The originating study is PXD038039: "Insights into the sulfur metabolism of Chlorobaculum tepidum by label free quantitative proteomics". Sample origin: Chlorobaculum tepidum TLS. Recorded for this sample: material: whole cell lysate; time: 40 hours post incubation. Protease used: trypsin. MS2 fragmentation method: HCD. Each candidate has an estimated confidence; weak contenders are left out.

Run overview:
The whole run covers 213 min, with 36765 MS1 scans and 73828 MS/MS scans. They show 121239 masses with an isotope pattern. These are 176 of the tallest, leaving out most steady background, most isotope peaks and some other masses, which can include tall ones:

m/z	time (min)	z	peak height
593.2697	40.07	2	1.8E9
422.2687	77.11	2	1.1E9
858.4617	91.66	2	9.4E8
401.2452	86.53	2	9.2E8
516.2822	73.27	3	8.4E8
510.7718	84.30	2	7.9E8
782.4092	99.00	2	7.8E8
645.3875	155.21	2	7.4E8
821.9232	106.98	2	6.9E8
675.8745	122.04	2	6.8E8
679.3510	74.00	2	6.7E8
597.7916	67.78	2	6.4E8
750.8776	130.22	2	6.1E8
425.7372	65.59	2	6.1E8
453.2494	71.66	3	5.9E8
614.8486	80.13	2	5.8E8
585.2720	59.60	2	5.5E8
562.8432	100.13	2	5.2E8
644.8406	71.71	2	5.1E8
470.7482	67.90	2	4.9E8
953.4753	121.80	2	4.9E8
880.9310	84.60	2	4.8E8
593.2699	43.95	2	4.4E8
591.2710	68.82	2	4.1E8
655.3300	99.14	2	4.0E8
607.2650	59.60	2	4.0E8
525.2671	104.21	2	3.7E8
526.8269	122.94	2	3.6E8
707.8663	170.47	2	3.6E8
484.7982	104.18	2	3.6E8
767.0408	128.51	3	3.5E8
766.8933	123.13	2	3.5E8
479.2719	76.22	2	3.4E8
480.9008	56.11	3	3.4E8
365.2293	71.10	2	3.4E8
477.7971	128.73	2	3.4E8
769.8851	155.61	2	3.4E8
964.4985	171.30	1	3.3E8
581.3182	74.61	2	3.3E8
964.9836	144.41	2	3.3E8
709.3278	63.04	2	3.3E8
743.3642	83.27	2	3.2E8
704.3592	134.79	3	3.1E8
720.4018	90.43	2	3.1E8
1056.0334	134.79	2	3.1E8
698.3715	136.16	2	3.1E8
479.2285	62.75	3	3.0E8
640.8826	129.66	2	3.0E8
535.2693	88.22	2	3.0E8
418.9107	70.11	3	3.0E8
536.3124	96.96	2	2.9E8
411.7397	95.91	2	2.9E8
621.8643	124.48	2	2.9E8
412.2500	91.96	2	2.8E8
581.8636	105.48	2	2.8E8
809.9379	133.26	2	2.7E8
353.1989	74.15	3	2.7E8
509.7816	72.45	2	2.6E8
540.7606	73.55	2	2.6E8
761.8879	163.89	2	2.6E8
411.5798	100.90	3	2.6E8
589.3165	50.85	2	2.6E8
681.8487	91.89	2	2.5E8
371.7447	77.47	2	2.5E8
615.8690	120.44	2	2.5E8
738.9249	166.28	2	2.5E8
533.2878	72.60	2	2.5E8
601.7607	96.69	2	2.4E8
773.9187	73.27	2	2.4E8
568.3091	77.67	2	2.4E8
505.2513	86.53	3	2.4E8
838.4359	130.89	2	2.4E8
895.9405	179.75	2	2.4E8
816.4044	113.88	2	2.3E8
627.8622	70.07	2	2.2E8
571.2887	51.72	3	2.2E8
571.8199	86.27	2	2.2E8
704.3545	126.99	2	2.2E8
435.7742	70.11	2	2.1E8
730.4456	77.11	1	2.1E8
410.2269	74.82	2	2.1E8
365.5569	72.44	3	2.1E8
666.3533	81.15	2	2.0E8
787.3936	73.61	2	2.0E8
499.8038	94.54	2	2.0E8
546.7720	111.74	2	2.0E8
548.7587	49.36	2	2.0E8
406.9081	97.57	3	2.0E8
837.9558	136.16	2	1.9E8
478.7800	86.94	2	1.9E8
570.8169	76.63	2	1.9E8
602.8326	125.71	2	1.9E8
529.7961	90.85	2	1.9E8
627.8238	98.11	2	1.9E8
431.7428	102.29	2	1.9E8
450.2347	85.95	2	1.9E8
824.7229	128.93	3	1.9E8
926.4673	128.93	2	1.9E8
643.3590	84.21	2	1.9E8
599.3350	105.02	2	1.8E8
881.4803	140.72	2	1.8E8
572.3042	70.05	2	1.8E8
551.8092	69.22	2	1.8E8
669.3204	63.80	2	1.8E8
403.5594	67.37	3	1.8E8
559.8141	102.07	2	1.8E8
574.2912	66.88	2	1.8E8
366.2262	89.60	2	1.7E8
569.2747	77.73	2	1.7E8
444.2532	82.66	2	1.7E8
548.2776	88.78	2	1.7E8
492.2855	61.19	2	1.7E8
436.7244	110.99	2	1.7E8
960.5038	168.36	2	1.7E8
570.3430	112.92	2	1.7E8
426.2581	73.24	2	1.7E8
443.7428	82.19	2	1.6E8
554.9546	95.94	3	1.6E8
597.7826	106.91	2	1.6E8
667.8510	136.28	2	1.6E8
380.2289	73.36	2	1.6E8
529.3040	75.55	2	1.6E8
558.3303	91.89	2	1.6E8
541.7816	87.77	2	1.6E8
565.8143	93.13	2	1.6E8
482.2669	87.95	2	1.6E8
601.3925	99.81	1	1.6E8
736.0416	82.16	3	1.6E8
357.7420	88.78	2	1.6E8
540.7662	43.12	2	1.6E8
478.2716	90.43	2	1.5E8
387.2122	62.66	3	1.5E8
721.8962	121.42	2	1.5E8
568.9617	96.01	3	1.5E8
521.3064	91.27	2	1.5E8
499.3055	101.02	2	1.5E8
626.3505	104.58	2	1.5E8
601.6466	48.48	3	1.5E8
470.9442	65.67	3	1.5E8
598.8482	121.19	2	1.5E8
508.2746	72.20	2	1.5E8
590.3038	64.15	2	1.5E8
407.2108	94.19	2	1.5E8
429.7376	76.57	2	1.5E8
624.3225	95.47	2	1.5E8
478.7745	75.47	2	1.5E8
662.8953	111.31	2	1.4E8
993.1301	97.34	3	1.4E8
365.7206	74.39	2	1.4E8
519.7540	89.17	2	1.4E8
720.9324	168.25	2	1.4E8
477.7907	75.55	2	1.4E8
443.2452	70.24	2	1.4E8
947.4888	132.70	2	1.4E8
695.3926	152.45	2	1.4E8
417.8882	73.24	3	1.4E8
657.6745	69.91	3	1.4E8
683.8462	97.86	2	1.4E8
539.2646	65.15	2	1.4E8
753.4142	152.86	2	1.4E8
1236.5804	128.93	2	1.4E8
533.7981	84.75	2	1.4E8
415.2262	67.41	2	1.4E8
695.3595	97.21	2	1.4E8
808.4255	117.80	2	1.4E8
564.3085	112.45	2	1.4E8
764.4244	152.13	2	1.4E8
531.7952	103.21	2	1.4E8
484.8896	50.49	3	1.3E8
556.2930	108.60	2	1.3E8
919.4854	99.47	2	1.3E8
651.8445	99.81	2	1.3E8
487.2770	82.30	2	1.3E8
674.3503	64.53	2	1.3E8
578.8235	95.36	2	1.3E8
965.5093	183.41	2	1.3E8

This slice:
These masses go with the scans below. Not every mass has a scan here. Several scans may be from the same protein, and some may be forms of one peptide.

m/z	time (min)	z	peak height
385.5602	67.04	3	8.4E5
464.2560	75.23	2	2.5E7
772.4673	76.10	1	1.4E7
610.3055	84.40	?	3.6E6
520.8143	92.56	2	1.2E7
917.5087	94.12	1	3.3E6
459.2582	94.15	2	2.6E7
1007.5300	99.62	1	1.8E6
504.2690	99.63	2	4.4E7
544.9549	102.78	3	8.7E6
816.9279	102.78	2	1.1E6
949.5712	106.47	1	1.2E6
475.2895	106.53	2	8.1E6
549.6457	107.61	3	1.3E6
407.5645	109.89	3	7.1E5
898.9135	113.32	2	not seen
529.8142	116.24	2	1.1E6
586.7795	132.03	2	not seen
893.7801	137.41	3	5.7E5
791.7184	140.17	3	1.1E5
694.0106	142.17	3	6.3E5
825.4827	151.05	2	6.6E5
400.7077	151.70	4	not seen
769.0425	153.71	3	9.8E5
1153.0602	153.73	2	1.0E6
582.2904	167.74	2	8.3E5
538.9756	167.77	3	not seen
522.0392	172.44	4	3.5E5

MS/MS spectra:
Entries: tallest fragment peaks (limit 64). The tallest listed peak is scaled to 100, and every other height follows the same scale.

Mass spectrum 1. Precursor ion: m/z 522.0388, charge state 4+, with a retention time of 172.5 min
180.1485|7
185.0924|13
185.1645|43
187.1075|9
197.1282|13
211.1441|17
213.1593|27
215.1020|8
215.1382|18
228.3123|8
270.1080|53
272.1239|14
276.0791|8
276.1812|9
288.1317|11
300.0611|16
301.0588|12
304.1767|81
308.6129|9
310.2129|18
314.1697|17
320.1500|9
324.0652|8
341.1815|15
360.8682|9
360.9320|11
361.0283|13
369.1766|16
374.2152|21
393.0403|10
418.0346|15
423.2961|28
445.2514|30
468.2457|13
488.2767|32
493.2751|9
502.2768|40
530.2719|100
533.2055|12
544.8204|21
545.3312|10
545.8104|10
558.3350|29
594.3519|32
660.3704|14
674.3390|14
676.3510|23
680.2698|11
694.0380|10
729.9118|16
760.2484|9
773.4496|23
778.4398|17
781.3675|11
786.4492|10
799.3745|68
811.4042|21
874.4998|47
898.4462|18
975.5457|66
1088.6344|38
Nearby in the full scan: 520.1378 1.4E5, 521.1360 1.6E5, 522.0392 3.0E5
Peak identities: y5 at 660.3704, y6 +I at 773.4496, y7 +T at 874.4998, y8 +T at 975.5457, y8^2 at 488.2767, y9 +L at 1088.6344, y9^2 at 544.8204, y10^2 +V at 594.3519, y13^2 +GDV at 729.9118, y14^2 +P at 778.4398, b2 +RF at 304.1767, b4 +PE at 530.2719, b5^2 +P at 314.1697, b7 +GD at 799.3745, b8 +V at 898.4462, b7-H2O at 781.3675, a2 at 276.1812, a4 at 502.2768, int VL-CO at 185.1645, int DV-CO at 187.1075, int LT-H2O at 197.1282, int VL at 213.1593, int DV at 215.1020, int LT at 215.1382, int PGD at 270.1080, int GDV at 272.1239, int PGDV at 369.1766, int PGDVV at 468.2457
Best hit: RFPEPGDVVLTTIDRLEK
Confidence: 0.99
Runners-up: none close
From: Membrane protein, putative (CT0363, Q8KFG3)

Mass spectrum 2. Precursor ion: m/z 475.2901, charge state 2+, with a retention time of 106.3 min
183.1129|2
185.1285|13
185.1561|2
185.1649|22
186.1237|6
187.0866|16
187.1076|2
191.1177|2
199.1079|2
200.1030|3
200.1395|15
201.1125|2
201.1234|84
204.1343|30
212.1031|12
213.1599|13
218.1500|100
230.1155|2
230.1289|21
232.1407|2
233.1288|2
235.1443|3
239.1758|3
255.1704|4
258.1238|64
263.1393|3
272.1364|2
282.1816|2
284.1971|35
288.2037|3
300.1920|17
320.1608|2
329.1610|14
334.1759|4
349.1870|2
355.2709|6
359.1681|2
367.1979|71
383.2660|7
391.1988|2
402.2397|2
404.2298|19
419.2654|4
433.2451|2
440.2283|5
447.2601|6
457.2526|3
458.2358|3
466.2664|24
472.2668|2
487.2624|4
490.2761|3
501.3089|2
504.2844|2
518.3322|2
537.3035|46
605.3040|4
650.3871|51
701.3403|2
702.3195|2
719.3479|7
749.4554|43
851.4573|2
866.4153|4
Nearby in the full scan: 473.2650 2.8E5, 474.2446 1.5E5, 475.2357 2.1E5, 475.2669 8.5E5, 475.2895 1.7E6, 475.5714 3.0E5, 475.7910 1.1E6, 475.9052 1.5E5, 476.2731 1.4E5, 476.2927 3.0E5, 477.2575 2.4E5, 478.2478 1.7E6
Peak identities: y2 +GK at 204.1343, y3 +Y at 367.1979, y4 +V at 466.2664, y5 +A at 537.3035, y6 +L at 650.3871, y7 +V at 749.4554, b2 +SL at 201.1234, b3 +V at 300.1920, y2-H2O at 186.1237, y2-NH3 at 187.1076, y3-H2O at 349.1870, b2-H2O at 183.1129, b3-H2O at 282.1816, int LA at 185.1285, int LV-CO at 185.1649, int LV at 213.1599, int VY-CO at 235.1443, int VY at 263.1393, int VLA at 284.1971, int VYG at 320.1608, int AVY at 334.1759, int VLAV at 383.2660, int AVYG at 391.1988, int LAVY at 447.2601
Best hit: SLVLAVYGK
Confidence: 0.99
Runners-up: none close
From: Light-independent protochlorophyllide reductase iron-sulfur ATP-binding protein (bchL, Q9F714)

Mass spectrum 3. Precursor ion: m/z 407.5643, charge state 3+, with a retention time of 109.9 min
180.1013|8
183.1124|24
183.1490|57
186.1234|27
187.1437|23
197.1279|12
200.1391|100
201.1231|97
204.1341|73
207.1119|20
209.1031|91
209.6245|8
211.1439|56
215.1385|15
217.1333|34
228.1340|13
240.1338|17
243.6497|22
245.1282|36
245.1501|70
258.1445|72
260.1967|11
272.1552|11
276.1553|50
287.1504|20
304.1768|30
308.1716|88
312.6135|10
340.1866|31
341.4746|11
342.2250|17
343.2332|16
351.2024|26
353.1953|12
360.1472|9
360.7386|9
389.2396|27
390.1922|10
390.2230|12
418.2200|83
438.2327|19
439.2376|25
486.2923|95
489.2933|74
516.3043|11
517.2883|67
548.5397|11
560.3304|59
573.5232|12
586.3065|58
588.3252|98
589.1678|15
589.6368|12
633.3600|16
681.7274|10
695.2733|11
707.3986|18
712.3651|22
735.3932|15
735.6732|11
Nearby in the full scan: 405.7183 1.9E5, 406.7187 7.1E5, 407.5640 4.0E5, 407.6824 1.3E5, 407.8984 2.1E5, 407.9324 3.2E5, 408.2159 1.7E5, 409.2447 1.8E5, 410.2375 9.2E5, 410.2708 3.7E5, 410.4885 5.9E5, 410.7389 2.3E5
Peak identities: y2 +EK at 276.1553, y3 +L at 389.2396, y4 +P at 486.2923, y4^2 at 243.6497, y5 +F at 633.3600, b2 +FR at 304.1768, b3 +N at 418.2200, b4 +V at 517.2883, b5 +A at 588.3252, b6 +F at 735.3932, y2-H2O at 258.1445, b2-NH3 at 287.1504, a3 at 390.2230, a4 at 489.2933, a5 at 560.3304, a6 at 707.3986, int PLE at 340.1866
Best hit: FRNVAFPLEK
Confidence: 0.99
Runners-up: none close
From: Sulfide-quinone reductase (CT1087, Q8KDG3)

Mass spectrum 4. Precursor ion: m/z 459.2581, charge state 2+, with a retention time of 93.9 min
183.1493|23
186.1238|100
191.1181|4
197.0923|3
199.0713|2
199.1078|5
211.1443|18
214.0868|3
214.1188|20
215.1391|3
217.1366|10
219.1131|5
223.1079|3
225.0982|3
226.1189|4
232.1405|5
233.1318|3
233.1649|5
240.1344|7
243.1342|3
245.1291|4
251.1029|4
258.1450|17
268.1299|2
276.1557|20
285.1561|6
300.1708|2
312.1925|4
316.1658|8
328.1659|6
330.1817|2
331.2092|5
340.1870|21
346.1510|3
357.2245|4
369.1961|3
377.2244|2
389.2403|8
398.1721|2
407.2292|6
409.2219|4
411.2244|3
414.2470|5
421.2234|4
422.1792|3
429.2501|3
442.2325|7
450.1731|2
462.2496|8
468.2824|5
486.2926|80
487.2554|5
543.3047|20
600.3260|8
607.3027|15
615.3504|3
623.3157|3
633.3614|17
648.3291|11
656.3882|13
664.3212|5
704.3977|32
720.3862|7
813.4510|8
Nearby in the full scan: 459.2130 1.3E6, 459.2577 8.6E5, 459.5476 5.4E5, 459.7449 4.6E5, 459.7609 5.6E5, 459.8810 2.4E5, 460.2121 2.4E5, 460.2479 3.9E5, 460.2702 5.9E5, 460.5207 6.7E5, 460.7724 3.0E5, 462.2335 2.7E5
Against scan 3, this peptide measures about 303.17 Da lighter. The peaks in common include that scan's y2, y3, y4 and y5. Shifted by that mass: that scan's b4 to 214.1188 (b2 here), b5 to 285.1561 (b3 here).
Peak identities: y2 +EK at 276.1557, y3 +L at 389.2403, y4 +P at 486.2926, y5 +F at 633.3614, y6 +A at 704.3977, b2 +NV at 214.1188, b3 +A at 285.1561, y2-H2O at 258.1450, y4-H2O at 468.2824, y5-H2O at 615.3504, b2-NH3 at 197.0923, b3-NH3 at 268.1299, a2 at 186.1238, int PL-CO at 183.1493, int AF-CO at 191.1181, int PL at 211.1443, int LE-CO at 215.1391, int AF at 219.1131, int LE at 243.1342, int FP at 245.1291, int AFP at 316.1658, int PLE at 340.1870, int AFPL at 429.2501, int FPLE at 487.2554
Best hit: NVAFPLEK
Confidence: 0.99
Runners-up: none close
From: Sulfide-quinone reductase (CT1087, Q8KDG3)

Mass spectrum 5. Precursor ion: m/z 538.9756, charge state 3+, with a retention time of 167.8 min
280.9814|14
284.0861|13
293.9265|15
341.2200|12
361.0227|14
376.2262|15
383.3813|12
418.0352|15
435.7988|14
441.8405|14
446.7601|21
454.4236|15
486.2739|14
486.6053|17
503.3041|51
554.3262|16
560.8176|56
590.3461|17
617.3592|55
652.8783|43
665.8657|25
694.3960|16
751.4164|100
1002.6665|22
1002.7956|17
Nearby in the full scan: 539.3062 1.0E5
Peak identities: no ion series assigned
Best hit: not identified

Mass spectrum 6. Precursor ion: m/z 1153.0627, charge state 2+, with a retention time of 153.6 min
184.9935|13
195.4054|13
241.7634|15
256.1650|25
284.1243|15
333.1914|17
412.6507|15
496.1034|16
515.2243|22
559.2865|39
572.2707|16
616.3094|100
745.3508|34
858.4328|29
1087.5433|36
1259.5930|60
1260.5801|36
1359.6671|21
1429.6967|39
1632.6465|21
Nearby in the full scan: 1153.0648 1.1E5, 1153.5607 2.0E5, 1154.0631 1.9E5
Peak identities: y2 +WK at 333.1914, y4 +PE at 559.2865, y5 +G at 616.3094, y6 +E at 745.3508, y7 +L at 858.4328, y10 +SAA at 1087.5433, y12 +GD at 1259.5930, y14 +AV at 1429.6967, b3 +VVG at 256.1650, int EGP at 284.1243
Best hit: VVGVDGWYAVGDSAALEGPEWK
Confidence: 0.90
Runners-up: none close
From: Sulfide-quinone reductase (CT1087, Q8KDG3)

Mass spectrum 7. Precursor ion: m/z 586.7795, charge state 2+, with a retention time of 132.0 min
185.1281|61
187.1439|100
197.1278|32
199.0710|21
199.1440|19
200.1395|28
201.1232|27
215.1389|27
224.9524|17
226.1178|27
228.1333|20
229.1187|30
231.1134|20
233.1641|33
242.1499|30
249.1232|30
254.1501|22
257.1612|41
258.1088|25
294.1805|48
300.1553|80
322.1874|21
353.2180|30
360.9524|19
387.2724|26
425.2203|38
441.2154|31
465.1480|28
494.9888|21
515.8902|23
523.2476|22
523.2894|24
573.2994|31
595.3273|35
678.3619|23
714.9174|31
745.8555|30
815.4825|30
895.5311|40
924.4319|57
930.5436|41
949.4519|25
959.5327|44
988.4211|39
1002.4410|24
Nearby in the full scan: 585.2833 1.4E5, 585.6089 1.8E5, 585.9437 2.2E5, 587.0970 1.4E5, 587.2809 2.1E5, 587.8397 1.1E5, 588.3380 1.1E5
Peak identities: y2 +FK at 294.1805, y3 +M at 425.2203, y5 +AV at 595.3273, y8 +DMM[Oxidation] at 988.4211, b2 +AL at 185.1281, b3 +D at 300.1553, y6-CH4SO at 678.3619, y8-CH4SO at 924.4319, int DMM[Oxidation]A at 465.1480
Best hit: ALDMM[Oxidation]AVMFK
Confidence: 0.80
Runners-up: ALDM[Oxidation]MAVMFK, 0.20
Positional isomers that this scan does not fully resolve.
From: Sulfide-quinone reductase (CT1087, Q8KDG3)

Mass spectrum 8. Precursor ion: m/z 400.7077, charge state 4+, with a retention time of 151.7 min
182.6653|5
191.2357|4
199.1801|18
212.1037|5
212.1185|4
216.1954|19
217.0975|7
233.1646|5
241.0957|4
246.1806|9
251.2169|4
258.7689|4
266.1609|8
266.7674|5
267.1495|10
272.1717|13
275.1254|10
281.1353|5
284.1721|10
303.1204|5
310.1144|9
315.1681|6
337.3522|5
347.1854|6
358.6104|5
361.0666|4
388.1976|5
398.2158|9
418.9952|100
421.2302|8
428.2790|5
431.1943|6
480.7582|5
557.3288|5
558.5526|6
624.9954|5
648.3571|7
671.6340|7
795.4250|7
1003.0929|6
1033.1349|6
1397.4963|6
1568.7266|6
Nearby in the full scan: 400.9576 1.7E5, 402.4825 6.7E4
Peak identities: y2 +HK at 284.1721, y3 +H at 421.2302, y5 +NL at 648.3571, y6 +F at 795.4250, y6^2 at 398.2158, b3 +GGP at 212.1037, y2-H2O at 266.1609
Best hit: GGPGFELFFNLHHK
Confidence: 0.90
Runners-up: none close
From: Sulfide-quinone reductase (CT1087, Q8KDG3)

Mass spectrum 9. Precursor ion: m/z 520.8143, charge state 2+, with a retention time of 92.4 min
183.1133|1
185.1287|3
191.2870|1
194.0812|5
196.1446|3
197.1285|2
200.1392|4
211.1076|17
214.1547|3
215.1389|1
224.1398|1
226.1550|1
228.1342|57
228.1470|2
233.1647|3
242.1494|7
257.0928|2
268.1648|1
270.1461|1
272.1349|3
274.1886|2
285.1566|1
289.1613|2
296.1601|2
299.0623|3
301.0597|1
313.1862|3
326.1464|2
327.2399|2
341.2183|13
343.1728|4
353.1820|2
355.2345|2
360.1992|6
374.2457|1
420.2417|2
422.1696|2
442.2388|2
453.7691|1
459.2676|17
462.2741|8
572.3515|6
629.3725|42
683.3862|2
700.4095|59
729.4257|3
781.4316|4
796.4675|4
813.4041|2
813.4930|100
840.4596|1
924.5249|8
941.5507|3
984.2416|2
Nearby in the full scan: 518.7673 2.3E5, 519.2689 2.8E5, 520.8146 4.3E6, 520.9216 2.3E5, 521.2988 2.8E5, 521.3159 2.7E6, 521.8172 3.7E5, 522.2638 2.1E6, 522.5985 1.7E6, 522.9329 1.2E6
Peak identities: y2 +NR at 289.1613, y3 +A at 360.1992, y4 +V at 459.2676, y5 +I at 572.3515, y6 +G at 629.3725, y7 +A at 700.4095, y8 +L at 813.4930, y9 +Q at 941.5507, b2 +VQ at 228.1342, b3 +L at 341.2183, y2-NH3 at 272.1349, y3-NH3 at 343.1728, y4-NH3 at 442.2388, y7-NH3 at 683.3862, y8-NH3 at 796.4675, y9-NH3 at 924.5249, b2-NH3 at 211.1076, a2 at 200.1392, int LA at 185.1287, int QL-CO at 214.1547, int QL at 242.1494, int VAN at 285.1566, int QLA at 313.1862, int LAGI at 355.2345
Best hit: VQLAGIVANR
Confidence: 0.99
Runners-up: none close
From: Light-independent protochlorophyllide reductase iron-sulfur ATP-binding protein (bchL, Q9F714)

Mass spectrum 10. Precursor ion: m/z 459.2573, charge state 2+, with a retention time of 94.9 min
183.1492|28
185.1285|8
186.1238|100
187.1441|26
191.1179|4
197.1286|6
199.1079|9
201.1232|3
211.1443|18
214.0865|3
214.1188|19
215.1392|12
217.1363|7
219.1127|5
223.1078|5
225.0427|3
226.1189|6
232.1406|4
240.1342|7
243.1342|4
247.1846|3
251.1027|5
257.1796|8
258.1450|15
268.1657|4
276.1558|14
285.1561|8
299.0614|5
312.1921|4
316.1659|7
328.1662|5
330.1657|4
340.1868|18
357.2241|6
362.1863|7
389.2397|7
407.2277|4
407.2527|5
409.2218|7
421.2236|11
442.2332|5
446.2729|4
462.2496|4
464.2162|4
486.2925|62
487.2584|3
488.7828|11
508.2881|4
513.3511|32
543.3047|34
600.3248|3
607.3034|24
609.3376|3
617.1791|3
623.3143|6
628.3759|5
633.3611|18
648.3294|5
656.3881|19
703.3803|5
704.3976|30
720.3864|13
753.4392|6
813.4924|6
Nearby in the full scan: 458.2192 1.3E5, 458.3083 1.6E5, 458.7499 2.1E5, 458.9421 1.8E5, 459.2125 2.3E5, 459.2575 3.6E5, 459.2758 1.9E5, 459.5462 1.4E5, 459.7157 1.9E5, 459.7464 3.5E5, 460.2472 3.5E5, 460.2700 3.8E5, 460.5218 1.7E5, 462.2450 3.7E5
The same precursor as scan 4. Recurring here: that scan's b2, b3, y2, y3, y4, y5 and y6.
Peak identities: y2 +EK at 276.1558, y3 +L at 389.2397, y4 +P at 486.2925, y5 +F at 633.3611, y6 +A at 704.3976, b2 +NV at 214.1188, b3 +A at 285.1561, y2-H2O at 258.1450, a2 at 186.1238, int AFP at 316.1659, int PLE at 340.1868, int FPLE at 487.2584
Best hit: NVAFPLEK
Confidence: 0.99
Runners-up: none close
From: Sulfide-quinone reductase (CT1087, Q8KDG3)
Probable second peptide in the scan: TPIWVM[Oxidation]R [z=2] - b2 at 199.1079, b3 at 312.1921, y3 at 421.2236, y4 at 607.3034, y5 at 720.3864

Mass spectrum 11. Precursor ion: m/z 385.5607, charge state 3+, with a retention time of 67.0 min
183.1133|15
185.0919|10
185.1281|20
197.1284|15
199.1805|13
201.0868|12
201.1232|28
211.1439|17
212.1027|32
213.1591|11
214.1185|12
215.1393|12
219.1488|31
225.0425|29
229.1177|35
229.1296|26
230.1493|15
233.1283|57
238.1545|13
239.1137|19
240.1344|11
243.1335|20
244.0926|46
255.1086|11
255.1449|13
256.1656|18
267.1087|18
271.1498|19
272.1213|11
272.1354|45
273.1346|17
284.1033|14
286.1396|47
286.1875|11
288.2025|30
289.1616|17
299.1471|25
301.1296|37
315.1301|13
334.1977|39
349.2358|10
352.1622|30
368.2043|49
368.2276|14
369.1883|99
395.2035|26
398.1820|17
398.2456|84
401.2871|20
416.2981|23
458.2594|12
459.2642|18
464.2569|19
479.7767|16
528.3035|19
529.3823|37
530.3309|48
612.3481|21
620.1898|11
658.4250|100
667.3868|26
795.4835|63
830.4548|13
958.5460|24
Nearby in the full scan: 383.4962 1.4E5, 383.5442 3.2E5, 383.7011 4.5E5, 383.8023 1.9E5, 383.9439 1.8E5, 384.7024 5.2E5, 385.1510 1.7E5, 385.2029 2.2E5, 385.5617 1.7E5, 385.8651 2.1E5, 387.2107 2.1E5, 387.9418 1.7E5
Peak identities: y3 +IRK at 416.2981, y4 +L at 529.3823, y5 +E at 658.4250, y6 +H at 795.4835, y6^2 at 398.2456, y7 +Y at 958.5460, y7^2 at 479.7767, y8^2 +P at 528.3035, b2 +VP at 197.1284, y2-NH3 at 286.1875, int PYH at 398.1820
Best hit: VPYHELIRK
Confidence: 0.99
Runners-up: none close
From: Light-independent protochlorophyllide reductase iron-sulfur ATP-binding protein (bchL, Q9F714)

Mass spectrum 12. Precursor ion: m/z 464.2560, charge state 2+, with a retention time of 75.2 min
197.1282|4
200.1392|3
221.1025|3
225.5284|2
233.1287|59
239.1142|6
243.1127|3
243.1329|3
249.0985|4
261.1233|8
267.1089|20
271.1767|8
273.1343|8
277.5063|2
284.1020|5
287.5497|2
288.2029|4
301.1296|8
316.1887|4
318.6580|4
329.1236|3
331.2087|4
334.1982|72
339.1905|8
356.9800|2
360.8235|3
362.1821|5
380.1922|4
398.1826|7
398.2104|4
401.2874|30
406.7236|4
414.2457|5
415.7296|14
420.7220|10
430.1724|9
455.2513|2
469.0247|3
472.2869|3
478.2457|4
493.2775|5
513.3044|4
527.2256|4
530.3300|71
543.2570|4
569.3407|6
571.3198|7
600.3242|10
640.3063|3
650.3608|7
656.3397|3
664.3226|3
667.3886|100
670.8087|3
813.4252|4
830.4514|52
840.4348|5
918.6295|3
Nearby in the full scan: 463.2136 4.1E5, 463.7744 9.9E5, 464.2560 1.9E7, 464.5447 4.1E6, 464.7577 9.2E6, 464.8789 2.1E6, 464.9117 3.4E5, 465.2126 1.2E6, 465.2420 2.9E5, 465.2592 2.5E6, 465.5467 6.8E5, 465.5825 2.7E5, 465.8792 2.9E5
Peak identities: y2 +IR at 288.2029, y3 +L at 401.2874, y4 +E at 530.3300, y5 +H at 667.3886, y5^2 at 334.1982, y6 +Y at 830.4514, y6^2 at 415.7296, b2 +PY at 261.1233, b3 +H at 398.1826, b4 +E at 527.2256, b5 +L at 640.3063, y2-NH3 at 271.1767, y4-NH3 at 513.3044, y5-NH3 at 650.3608, y6-NH3 at 813.4252, y6-H2O^2 at 406.7236, b2-H2O at 243.1127, a2 at 233.1287, precursor-H2O^2 at 455.2513, int HE-CO at 239.1142, int EL at 243.1329, int HE-H2O at 249.0985, int HE at 267.1089, int YH-CO at 273.1343, int YH at 301.1296, int HEL-H2O at 362.1821, int HEL at 380.1922, int YHE at 430.1724, int HELI at 493.2775, int YHEL at 543.2570
Best hit: PYHELIR
Confidence: 0.98
Runners-up: none close
From: Light-independent protochlorophyllide reductase iron-sulfur ATP-binding protein (bchL, Q9F714)

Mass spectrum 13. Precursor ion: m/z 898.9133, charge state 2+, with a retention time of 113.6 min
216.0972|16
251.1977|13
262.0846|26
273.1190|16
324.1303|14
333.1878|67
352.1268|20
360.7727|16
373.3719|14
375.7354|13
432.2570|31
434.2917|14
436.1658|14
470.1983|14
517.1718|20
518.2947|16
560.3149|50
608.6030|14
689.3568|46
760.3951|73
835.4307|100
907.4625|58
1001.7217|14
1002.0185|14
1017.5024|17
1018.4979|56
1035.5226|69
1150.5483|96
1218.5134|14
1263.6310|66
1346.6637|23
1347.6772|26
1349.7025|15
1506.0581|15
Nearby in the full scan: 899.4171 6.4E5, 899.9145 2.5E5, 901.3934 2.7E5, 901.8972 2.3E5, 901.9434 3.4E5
Peak identities: y3 +GTR at 333.1878, y4 +V at 432.2570, y5 +Q at 560.3149, y6 +E at 689.3568, y7 +A at 760.3951, y8 +F at 907.4625, y9 +Q at 1035.5226, y10 +D at 1150.5483, y11 +L at 1263.6310, b4 at 273.1190, y9-H2O at 1017.5024, y9-NH3 at 1018.4979, y12-CH4SO at 1346.6637, b6-CH4SO at 470.1983, b6-NH3 at 517.1718, int TN at 216.0972, int NM[Oxidation] at 262.0846, y12-CH4SO M+1 at 1347.6772
Best hit: GGGTNM[Oxidation]LDQFAEQVGTR
Confidence: 0.99
Runners-up: none close
From: Light-independent protochlorophyllide reductase iron-sulfur ATP-binding protein (bchL, Q9F714)

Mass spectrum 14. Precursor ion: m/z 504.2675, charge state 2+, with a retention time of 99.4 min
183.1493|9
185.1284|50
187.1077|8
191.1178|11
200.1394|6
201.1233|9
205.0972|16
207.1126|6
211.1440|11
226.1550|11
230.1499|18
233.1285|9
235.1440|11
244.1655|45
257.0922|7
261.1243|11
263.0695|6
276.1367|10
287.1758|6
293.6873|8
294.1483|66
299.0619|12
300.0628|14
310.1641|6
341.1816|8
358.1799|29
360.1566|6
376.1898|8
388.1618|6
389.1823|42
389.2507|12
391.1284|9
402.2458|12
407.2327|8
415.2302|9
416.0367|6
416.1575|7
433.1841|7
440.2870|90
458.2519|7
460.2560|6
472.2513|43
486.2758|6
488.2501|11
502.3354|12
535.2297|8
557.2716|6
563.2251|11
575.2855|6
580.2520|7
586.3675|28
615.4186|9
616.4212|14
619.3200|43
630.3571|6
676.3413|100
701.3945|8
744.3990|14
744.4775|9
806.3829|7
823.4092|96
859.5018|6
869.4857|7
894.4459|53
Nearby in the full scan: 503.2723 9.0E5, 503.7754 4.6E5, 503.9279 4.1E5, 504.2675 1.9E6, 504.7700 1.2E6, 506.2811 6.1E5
Peak identities: y2 +PK at 244.1655, y4 +GN at 415.2302, y5 +G at 472.2513, y6 +F at 619.3200, y6^2 at 310.1641, y7 +G at 676.3413, y8 +F at 823.4092, y9 +A at 894.4459, b2 +IA at 185.1284, y2-H2O at 226.1550, y3-NH3 at 341.1816, y8-NH3 at 806.3829, int FG at 205.0972, int AFG at 276.1367
Best hit: IAFGFGGNPK
Confidence: 0.99
Runners-up: none close
From: Sulfide-quinone reductase (CT1087, Q8KDG3)
Probable second peptide in the scan: M[Oxidation]DQLITLR [z=2] - b2 at 263.0695, y3 at 389.2507, b3 at 391.1284, y4 at 502.3354, y5 at 615.4186

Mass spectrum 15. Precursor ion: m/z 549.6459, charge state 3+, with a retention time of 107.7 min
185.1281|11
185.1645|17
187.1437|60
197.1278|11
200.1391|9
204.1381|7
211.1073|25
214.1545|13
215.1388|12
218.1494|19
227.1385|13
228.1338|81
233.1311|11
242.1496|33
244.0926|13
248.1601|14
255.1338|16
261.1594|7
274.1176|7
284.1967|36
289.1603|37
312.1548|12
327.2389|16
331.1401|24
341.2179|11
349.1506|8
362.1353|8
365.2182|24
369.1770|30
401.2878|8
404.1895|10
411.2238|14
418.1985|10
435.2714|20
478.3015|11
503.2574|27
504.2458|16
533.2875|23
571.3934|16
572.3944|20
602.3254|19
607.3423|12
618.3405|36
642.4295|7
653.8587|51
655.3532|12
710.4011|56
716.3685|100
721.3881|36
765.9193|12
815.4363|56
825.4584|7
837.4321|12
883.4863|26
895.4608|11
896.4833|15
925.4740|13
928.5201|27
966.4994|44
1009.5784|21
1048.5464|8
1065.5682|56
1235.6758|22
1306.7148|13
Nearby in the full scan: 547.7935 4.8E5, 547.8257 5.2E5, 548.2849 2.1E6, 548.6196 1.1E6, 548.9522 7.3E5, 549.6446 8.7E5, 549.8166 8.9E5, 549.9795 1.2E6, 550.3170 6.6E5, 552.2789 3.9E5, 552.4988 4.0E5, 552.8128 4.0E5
Compared with scan 9, the neutral mass is about 606.30 Da heavier. Shared peaks include that scan's b2 and b3. Moved by the same mass: scan 9's y2 to 895.4608 (y7 here), y3 to 966.4994 (y8 here), y4 to 1065.5682 (y9 here), y6 to 1235.6758 (y11 here), y7 to 1306.7148 (y12 here).
Peak identities: y2 +TK at 248.1601, y3 +Y at 411.2238, y7 at 895.4608, y8 +A at 966.4994, y9 +V at 1065.5682, y9^2 at 533.2875, y11 +GI at 1235.6758, y11^2 at 618.3405, y12 +A at 1306.7148, y12^2 at 653.8587, y13^2 +L at 710.4011, b2 +VQ at 228.1338, b3 +L at 341.2179, y9-NH3 at 1048.5464, y14-NH3^2 at 765.9193, b2-NH3 at 211.1073, a2 at 200.1391, int LAG at 242.1496
Best hit: VQLAGIVANRVDYTK
Confidence: 0.99
Runners-up: none close
From: Light-independent protochlorophyllide reductase iron-sulfur ATP-binding protein (bchL, Q9F714)
Probable second peptide in the scan: GILVNVVDNR [z=2] - b3 at 284.1967, y2 at 289.1603, y3 at 404.1895, y4 at 503.2574, y5 at 602.3254, y6 at 716.3685, y7 at 815.4363, y8 at 928.5201

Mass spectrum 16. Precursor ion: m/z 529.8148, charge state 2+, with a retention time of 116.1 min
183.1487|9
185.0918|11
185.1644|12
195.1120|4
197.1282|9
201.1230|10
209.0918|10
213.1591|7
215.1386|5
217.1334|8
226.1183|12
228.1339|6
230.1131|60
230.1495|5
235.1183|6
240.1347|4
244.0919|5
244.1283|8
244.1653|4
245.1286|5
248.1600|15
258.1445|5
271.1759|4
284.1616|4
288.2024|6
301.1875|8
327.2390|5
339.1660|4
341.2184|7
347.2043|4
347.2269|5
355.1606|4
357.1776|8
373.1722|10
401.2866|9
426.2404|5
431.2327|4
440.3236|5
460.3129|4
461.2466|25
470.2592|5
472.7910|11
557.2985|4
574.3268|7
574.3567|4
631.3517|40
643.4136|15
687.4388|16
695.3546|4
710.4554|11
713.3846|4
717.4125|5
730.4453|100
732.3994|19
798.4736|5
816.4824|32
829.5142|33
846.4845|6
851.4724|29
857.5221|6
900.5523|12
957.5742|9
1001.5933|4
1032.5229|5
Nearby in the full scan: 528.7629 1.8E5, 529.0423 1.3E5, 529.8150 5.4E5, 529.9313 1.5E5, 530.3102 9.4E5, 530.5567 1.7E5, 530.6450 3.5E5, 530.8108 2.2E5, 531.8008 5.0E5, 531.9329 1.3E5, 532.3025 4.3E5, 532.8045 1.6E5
Peak identities: y2 +LR at 288.2024, y3 +L at 401.2866, y5 +IE at 643.4136, y6 +S at 730.4453, y7 +V at 829.5142, y8 +A at 900.5523, y9 +G at 957.5742, b3 +TGA at 230.1131, y2-NH3 at 271.1759, int GAV at 228.1339, int AVS-H2O at 240.1347, int AVS at 258.1445
Best hit: TGAVSIELLR
Confidence: 0.99
Runners-up: none close
From: Threonylcarbamoyl-AMP synthase (CT1715, Q8KBR8)

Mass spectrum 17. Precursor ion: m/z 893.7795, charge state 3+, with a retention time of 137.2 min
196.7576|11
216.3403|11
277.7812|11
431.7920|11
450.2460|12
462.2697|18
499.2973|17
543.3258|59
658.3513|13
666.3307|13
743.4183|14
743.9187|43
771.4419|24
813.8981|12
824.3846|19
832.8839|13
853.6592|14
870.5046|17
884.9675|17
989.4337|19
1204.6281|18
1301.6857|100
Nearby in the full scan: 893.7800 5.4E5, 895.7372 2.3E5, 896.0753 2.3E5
Peak identities: no ion series assigned
Best hit: none found
Some peaks fit a peptide that may have been co-isolated: GVHTTTSSAM[Oxidation]FQLPGGGYVIDTPGIR [z=3] - y5 at 543.3258, y6 at 658.3513, y8 at 870.5046, b10 at 989.4337, y12 at 1204.6281, y13 at 1301.6857

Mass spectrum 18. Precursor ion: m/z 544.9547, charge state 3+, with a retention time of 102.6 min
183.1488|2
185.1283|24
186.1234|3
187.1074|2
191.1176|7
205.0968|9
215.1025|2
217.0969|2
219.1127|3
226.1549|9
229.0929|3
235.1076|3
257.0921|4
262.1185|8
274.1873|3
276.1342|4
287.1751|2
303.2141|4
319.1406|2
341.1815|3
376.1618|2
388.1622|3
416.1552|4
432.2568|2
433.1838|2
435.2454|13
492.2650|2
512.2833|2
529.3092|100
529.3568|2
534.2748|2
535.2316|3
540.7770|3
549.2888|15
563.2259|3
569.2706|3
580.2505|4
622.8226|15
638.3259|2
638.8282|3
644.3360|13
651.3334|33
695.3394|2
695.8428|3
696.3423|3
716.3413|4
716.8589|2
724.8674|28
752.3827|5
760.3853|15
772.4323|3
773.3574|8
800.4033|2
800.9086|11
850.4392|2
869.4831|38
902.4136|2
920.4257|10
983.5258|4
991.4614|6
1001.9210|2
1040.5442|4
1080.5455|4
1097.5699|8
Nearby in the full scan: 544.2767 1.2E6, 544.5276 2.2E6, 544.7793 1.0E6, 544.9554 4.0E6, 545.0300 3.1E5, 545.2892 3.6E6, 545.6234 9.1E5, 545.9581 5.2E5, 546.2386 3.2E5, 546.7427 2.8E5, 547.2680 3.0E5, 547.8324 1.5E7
Compared with scan 14, this peptide measures about 625.32 Da heavier. Shared peaks include that scan's b2. Moved by the same mass, divided by the ion's charge: that scan's y2 to 869.4831 (y8 here), y4 to 1040.5442 (y10 here), y5 to 1097.5699 (y11 here), y6^2 to 622.8226 (y12^2 here).
Peak identities: y2 +VR at 274.1873, y4 +SA at 432.2568, y5 +P at 529.3092, y6 +D at 644.3360, y7 +K at 772.4323, y8 +P at 869.4831, y8^2 at 435.2454, y9 +N at 983.5258, y9^2 at 492.2650, y10 +G at 1040.5442, y11 +G at 1097.5699, y11^2 at 549.2888, y12^2 +F at 622.8226, y13^2 +G at 651.3334, y14^2 +F at 724.8674, y15^2 +A at 760.3853, b2 +IA at 185.1283, y5-NH3 at 512.2833, y11-NH3 at 1080.5455, y11-NH3^2 at 540.7770, int AF-CO at 191.1176, int FG at 205.0968, int AF at 219.1127, int PK at 226.1549, int GGN at 229.0929, int GFG at 262.1185, int AFG at 276.1342, int GFGG at 319.1406, int PKD at 341.1815, int FGGN at 376.1618
Best hit: IAFGFGGNPKDPSAVR
Confidence: 0.99
Runners-up: none close
From: Sulfide-quinone reductase (CT1087, Q8KDG3)

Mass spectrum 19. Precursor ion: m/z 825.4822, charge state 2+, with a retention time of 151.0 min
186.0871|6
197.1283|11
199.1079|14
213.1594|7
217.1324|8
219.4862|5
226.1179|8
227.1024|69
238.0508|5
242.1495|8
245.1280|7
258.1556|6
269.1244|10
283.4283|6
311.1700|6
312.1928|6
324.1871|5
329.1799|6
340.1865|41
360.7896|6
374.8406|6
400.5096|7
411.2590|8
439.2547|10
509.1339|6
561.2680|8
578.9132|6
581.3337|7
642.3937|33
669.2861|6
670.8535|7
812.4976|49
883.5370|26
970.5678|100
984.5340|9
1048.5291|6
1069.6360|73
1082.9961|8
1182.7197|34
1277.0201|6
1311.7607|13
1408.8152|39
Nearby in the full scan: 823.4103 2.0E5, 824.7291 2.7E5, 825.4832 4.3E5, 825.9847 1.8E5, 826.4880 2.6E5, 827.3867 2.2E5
Peak identities: y6 at 642.3937, y8 +GL at 812.4976, y9 +A at 883.5370, y10 +S at 970.5678, y11 +V at 1069.6360, y12 +I at 1182.7197, y13 +E at 1311.7607, y14 +P at 1408.8152, b3 +AAV at 242.1495, b6 +PEI at 581.3337, int VP at 197.1283, int PT at 199.1079, int IV at 213.1594, int PE at 227.1024, int LPT at 312.1928, int SAGL at 329.1799, int PEI at 340.1865, int VPEI at 439.2547
Best hit: AAVPEIVSAGLPTIGVR
Confidence: 0.99
Runners-up: none close
From: Threonylcarbamoyl-AMP synthase (CT1715, Q8KBR8)

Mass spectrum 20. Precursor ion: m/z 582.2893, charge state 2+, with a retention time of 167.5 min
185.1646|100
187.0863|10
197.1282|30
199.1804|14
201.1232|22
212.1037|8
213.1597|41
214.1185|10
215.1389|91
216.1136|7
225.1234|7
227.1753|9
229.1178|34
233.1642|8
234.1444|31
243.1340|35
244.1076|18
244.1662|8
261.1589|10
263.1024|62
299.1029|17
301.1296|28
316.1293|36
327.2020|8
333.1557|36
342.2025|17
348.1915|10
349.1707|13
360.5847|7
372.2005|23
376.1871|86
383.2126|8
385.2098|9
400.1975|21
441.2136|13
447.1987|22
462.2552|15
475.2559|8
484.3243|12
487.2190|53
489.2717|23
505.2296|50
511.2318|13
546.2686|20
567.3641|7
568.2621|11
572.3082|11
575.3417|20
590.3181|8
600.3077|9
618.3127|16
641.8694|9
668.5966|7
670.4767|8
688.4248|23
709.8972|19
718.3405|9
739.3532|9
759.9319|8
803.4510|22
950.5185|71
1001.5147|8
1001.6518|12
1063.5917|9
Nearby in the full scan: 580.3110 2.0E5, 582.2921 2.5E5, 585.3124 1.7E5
Peak identities: y2 +WQ at 333.1557, y4 +GG at 447.1987, y5 +V at 546.2686, b2 +EI at 243.1340, b4 +FD at 505.2296, b5 +I at 618.3127, y2-NH3 at 316.1293, b2-H2O at 225.1234, b4-H2O at 487.2190, b5-H2O at 600.3077, a2 at 215.1389, a5 at 590.3181, int VGG at 214.1185, int GGW at 301.1296, int IVGG at 327.2020, int IFD at 376.1871, int DIVG at 385.2098, int VGGW at 400.1975, int FDIV at 475.2559, int IFDI at 489.2717
Best hit: EIFDIVGGWQ
Confidence: 0.99
Runners-up: none close
From: Light-independent protochlorophyllide reductase iron-sulfur ATP-binding protein (bchL, Q9F714)

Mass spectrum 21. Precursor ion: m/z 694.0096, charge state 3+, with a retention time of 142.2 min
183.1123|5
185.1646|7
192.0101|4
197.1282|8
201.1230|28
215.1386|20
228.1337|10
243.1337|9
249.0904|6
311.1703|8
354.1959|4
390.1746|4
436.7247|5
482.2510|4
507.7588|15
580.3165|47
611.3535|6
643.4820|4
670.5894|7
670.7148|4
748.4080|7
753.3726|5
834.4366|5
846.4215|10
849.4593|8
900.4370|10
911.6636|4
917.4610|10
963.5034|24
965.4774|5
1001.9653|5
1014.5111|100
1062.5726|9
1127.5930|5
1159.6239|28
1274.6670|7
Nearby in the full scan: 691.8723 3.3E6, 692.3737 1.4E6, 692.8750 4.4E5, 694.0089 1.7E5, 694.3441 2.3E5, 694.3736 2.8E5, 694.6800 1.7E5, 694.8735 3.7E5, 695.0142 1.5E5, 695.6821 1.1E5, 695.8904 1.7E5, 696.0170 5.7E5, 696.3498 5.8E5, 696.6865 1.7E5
Peak identities: y8 at 846.4215, y9 +A at 917.4610, y10 +P at 1014.5111, y10^2 at 507.7588, y11 +I at 1127.5930, y12 +F at 1274.6670, b2 +LE at 243.1337, y9-NH3 at 900.4370, a2 at 215.1386, int TM[Oxidation] at 249.0904
Best hit: LESDLTM[Oxidation]FIPAGSGHSVFR
Confidence: 0.90
Runners-up: none close
From: Sulfide-quinone reductase (CT1087, Q8KDG3)

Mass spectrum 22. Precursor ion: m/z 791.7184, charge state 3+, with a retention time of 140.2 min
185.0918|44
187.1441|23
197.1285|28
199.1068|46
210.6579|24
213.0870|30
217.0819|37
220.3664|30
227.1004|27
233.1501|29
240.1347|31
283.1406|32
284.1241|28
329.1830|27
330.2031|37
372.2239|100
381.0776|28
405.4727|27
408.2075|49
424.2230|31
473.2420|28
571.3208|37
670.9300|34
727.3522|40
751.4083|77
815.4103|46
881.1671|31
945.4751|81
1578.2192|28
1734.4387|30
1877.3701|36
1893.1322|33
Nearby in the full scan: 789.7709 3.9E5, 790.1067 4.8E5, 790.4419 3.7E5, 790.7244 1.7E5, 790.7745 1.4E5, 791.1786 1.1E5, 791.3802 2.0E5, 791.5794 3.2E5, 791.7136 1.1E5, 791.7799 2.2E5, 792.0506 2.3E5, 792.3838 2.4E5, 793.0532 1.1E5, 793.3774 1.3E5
Peak identities: y4 at 372.2239, y6 +AQ at 571.3208, y8 +PM[Oxidation] at 815.4103, y8^2 at 408.2075, b8 at 945.4751, b8^2 at 473.2420, y8-CH4SO at 751.4083, int QPG at 283.1406
Best hit: LGIRDNFEM[Oxidation]TFFAPM[Oxidation]AQPGAK
Confidence: 0.60
Runners-up: none close
From: Sulfide-quinone reductase (CT1087, Q8KDG3), if the peptide is right

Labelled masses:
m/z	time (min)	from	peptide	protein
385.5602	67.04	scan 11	VPYHELIRK	bchL
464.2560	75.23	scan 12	PYHELIR	bchL
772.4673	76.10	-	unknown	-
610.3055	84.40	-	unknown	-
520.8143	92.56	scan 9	VQLAGIVANR	bchL
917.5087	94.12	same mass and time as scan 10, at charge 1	NVAFPLEK	Sulfide-quinone reductase (Q8KDG3)
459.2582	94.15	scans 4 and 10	NVAFPLEK	Sulfide-quinone reductase (Q8KDG3)
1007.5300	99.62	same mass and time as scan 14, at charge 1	IAFGFGGNPK	Sulfide-quinone reductase (Q8KDG3)
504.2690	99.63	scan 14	IAFGFGGNPK	Sulfide-quinone reductase (Q8KDG3)
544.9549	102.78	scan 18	IAFGFGGNPKDPSAVR	Sulfide-quinone reductase (Q8KDG3)
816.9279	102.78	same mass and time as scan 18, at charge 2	IAFGFGGNPKDPSAVR	Sulfide-quinone reductase (Q8KDG3)
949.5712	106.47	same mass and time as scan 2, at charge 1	SLVLAVYGK	bchL
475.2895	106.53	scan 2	SLVLAVYGK	bchL
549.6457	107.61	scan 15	VQLAGIVANRVDYTK	bchL
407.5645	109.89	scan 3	FRNVAFPLEK	Sulfide-quinone reductase (Q8KDG3)
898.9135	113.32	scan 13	GGGTNM[Oxidation]LDQFAEQVGTR	bchL
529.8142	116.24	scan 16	TGAVSIELLR	Threonylcarbamoyl-AMP synthase (Q8KBR8)
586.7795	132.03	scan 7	ALDMM[Oxidation]AVMFK (site uncertain)	Sulfide-quinone reductase (Q8KDG3)
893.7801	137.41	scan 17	unknown	-
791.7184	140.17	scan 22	LGIRDNFEM[Oxidation]TFFAPM[Oxidation]AQPGAK (uncertain)	Sulfide-quinone reductase (Q8KDG3), if the peptide is right
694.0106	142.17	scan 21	LESDLTM[Oxidation]FIPAGSGHSVFR	Sulfide-quinone reductase (Q8KDG3)
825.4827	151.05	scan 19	AAVPEIVSAGLPTIGVR	Threonylcarbamoyl-AMP synthase (Q8KBR8)
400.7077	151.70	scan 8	GGPGFELFFNLHHK	Sulfide-quinone reductase (Q8KDG3)
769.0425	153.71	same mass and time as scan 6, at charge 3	VVGVDGWYAVGDSAALEGPEWK	Sulfide-quinone reductase (Q8KDG3)
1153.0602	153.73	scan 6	VVGVDGWYAVGDSAALEGPEWK	Sulfide-quinone reductase (Q8KDG3)
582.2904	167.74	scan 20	EIFDIVGGWQ	bchL
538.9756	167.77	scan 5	unknown	-
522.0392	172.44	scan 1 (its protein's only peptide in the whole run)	RFPEPGDVVLTTIDRLEK	Membrane protein, putative (Q8KFG3) (rests on one peptide)

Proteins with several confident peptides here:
- Scans 2, 9, 11, 12, 13, 15 and 20: 7 peptides of Light-independent protochlorophyllide reductase iron-sulfur ATP-binding protein (bchL, Q9F714). These scans cover residues 2-10, 174-205, 210-218 and 267-276 of its 276 residues.
- Scans 3, 4, 6, 7, 8, 10, 14, 18 and 21: 8 peptides of Sulfide-quinone reductase (CT1087, Q8KDG3). These scans cover residues 52-61, 144-173, 202-211, 239-257 and 277-298 of its 390 residues. Scan 22 may belong here too.
- Scans 16 and 19: 2 peptides of Threonylcarbamoyl-AMP synthase (CT1715, Q8KBR8). These scans cover residues 98-114 and 189-198 of its 323 residues.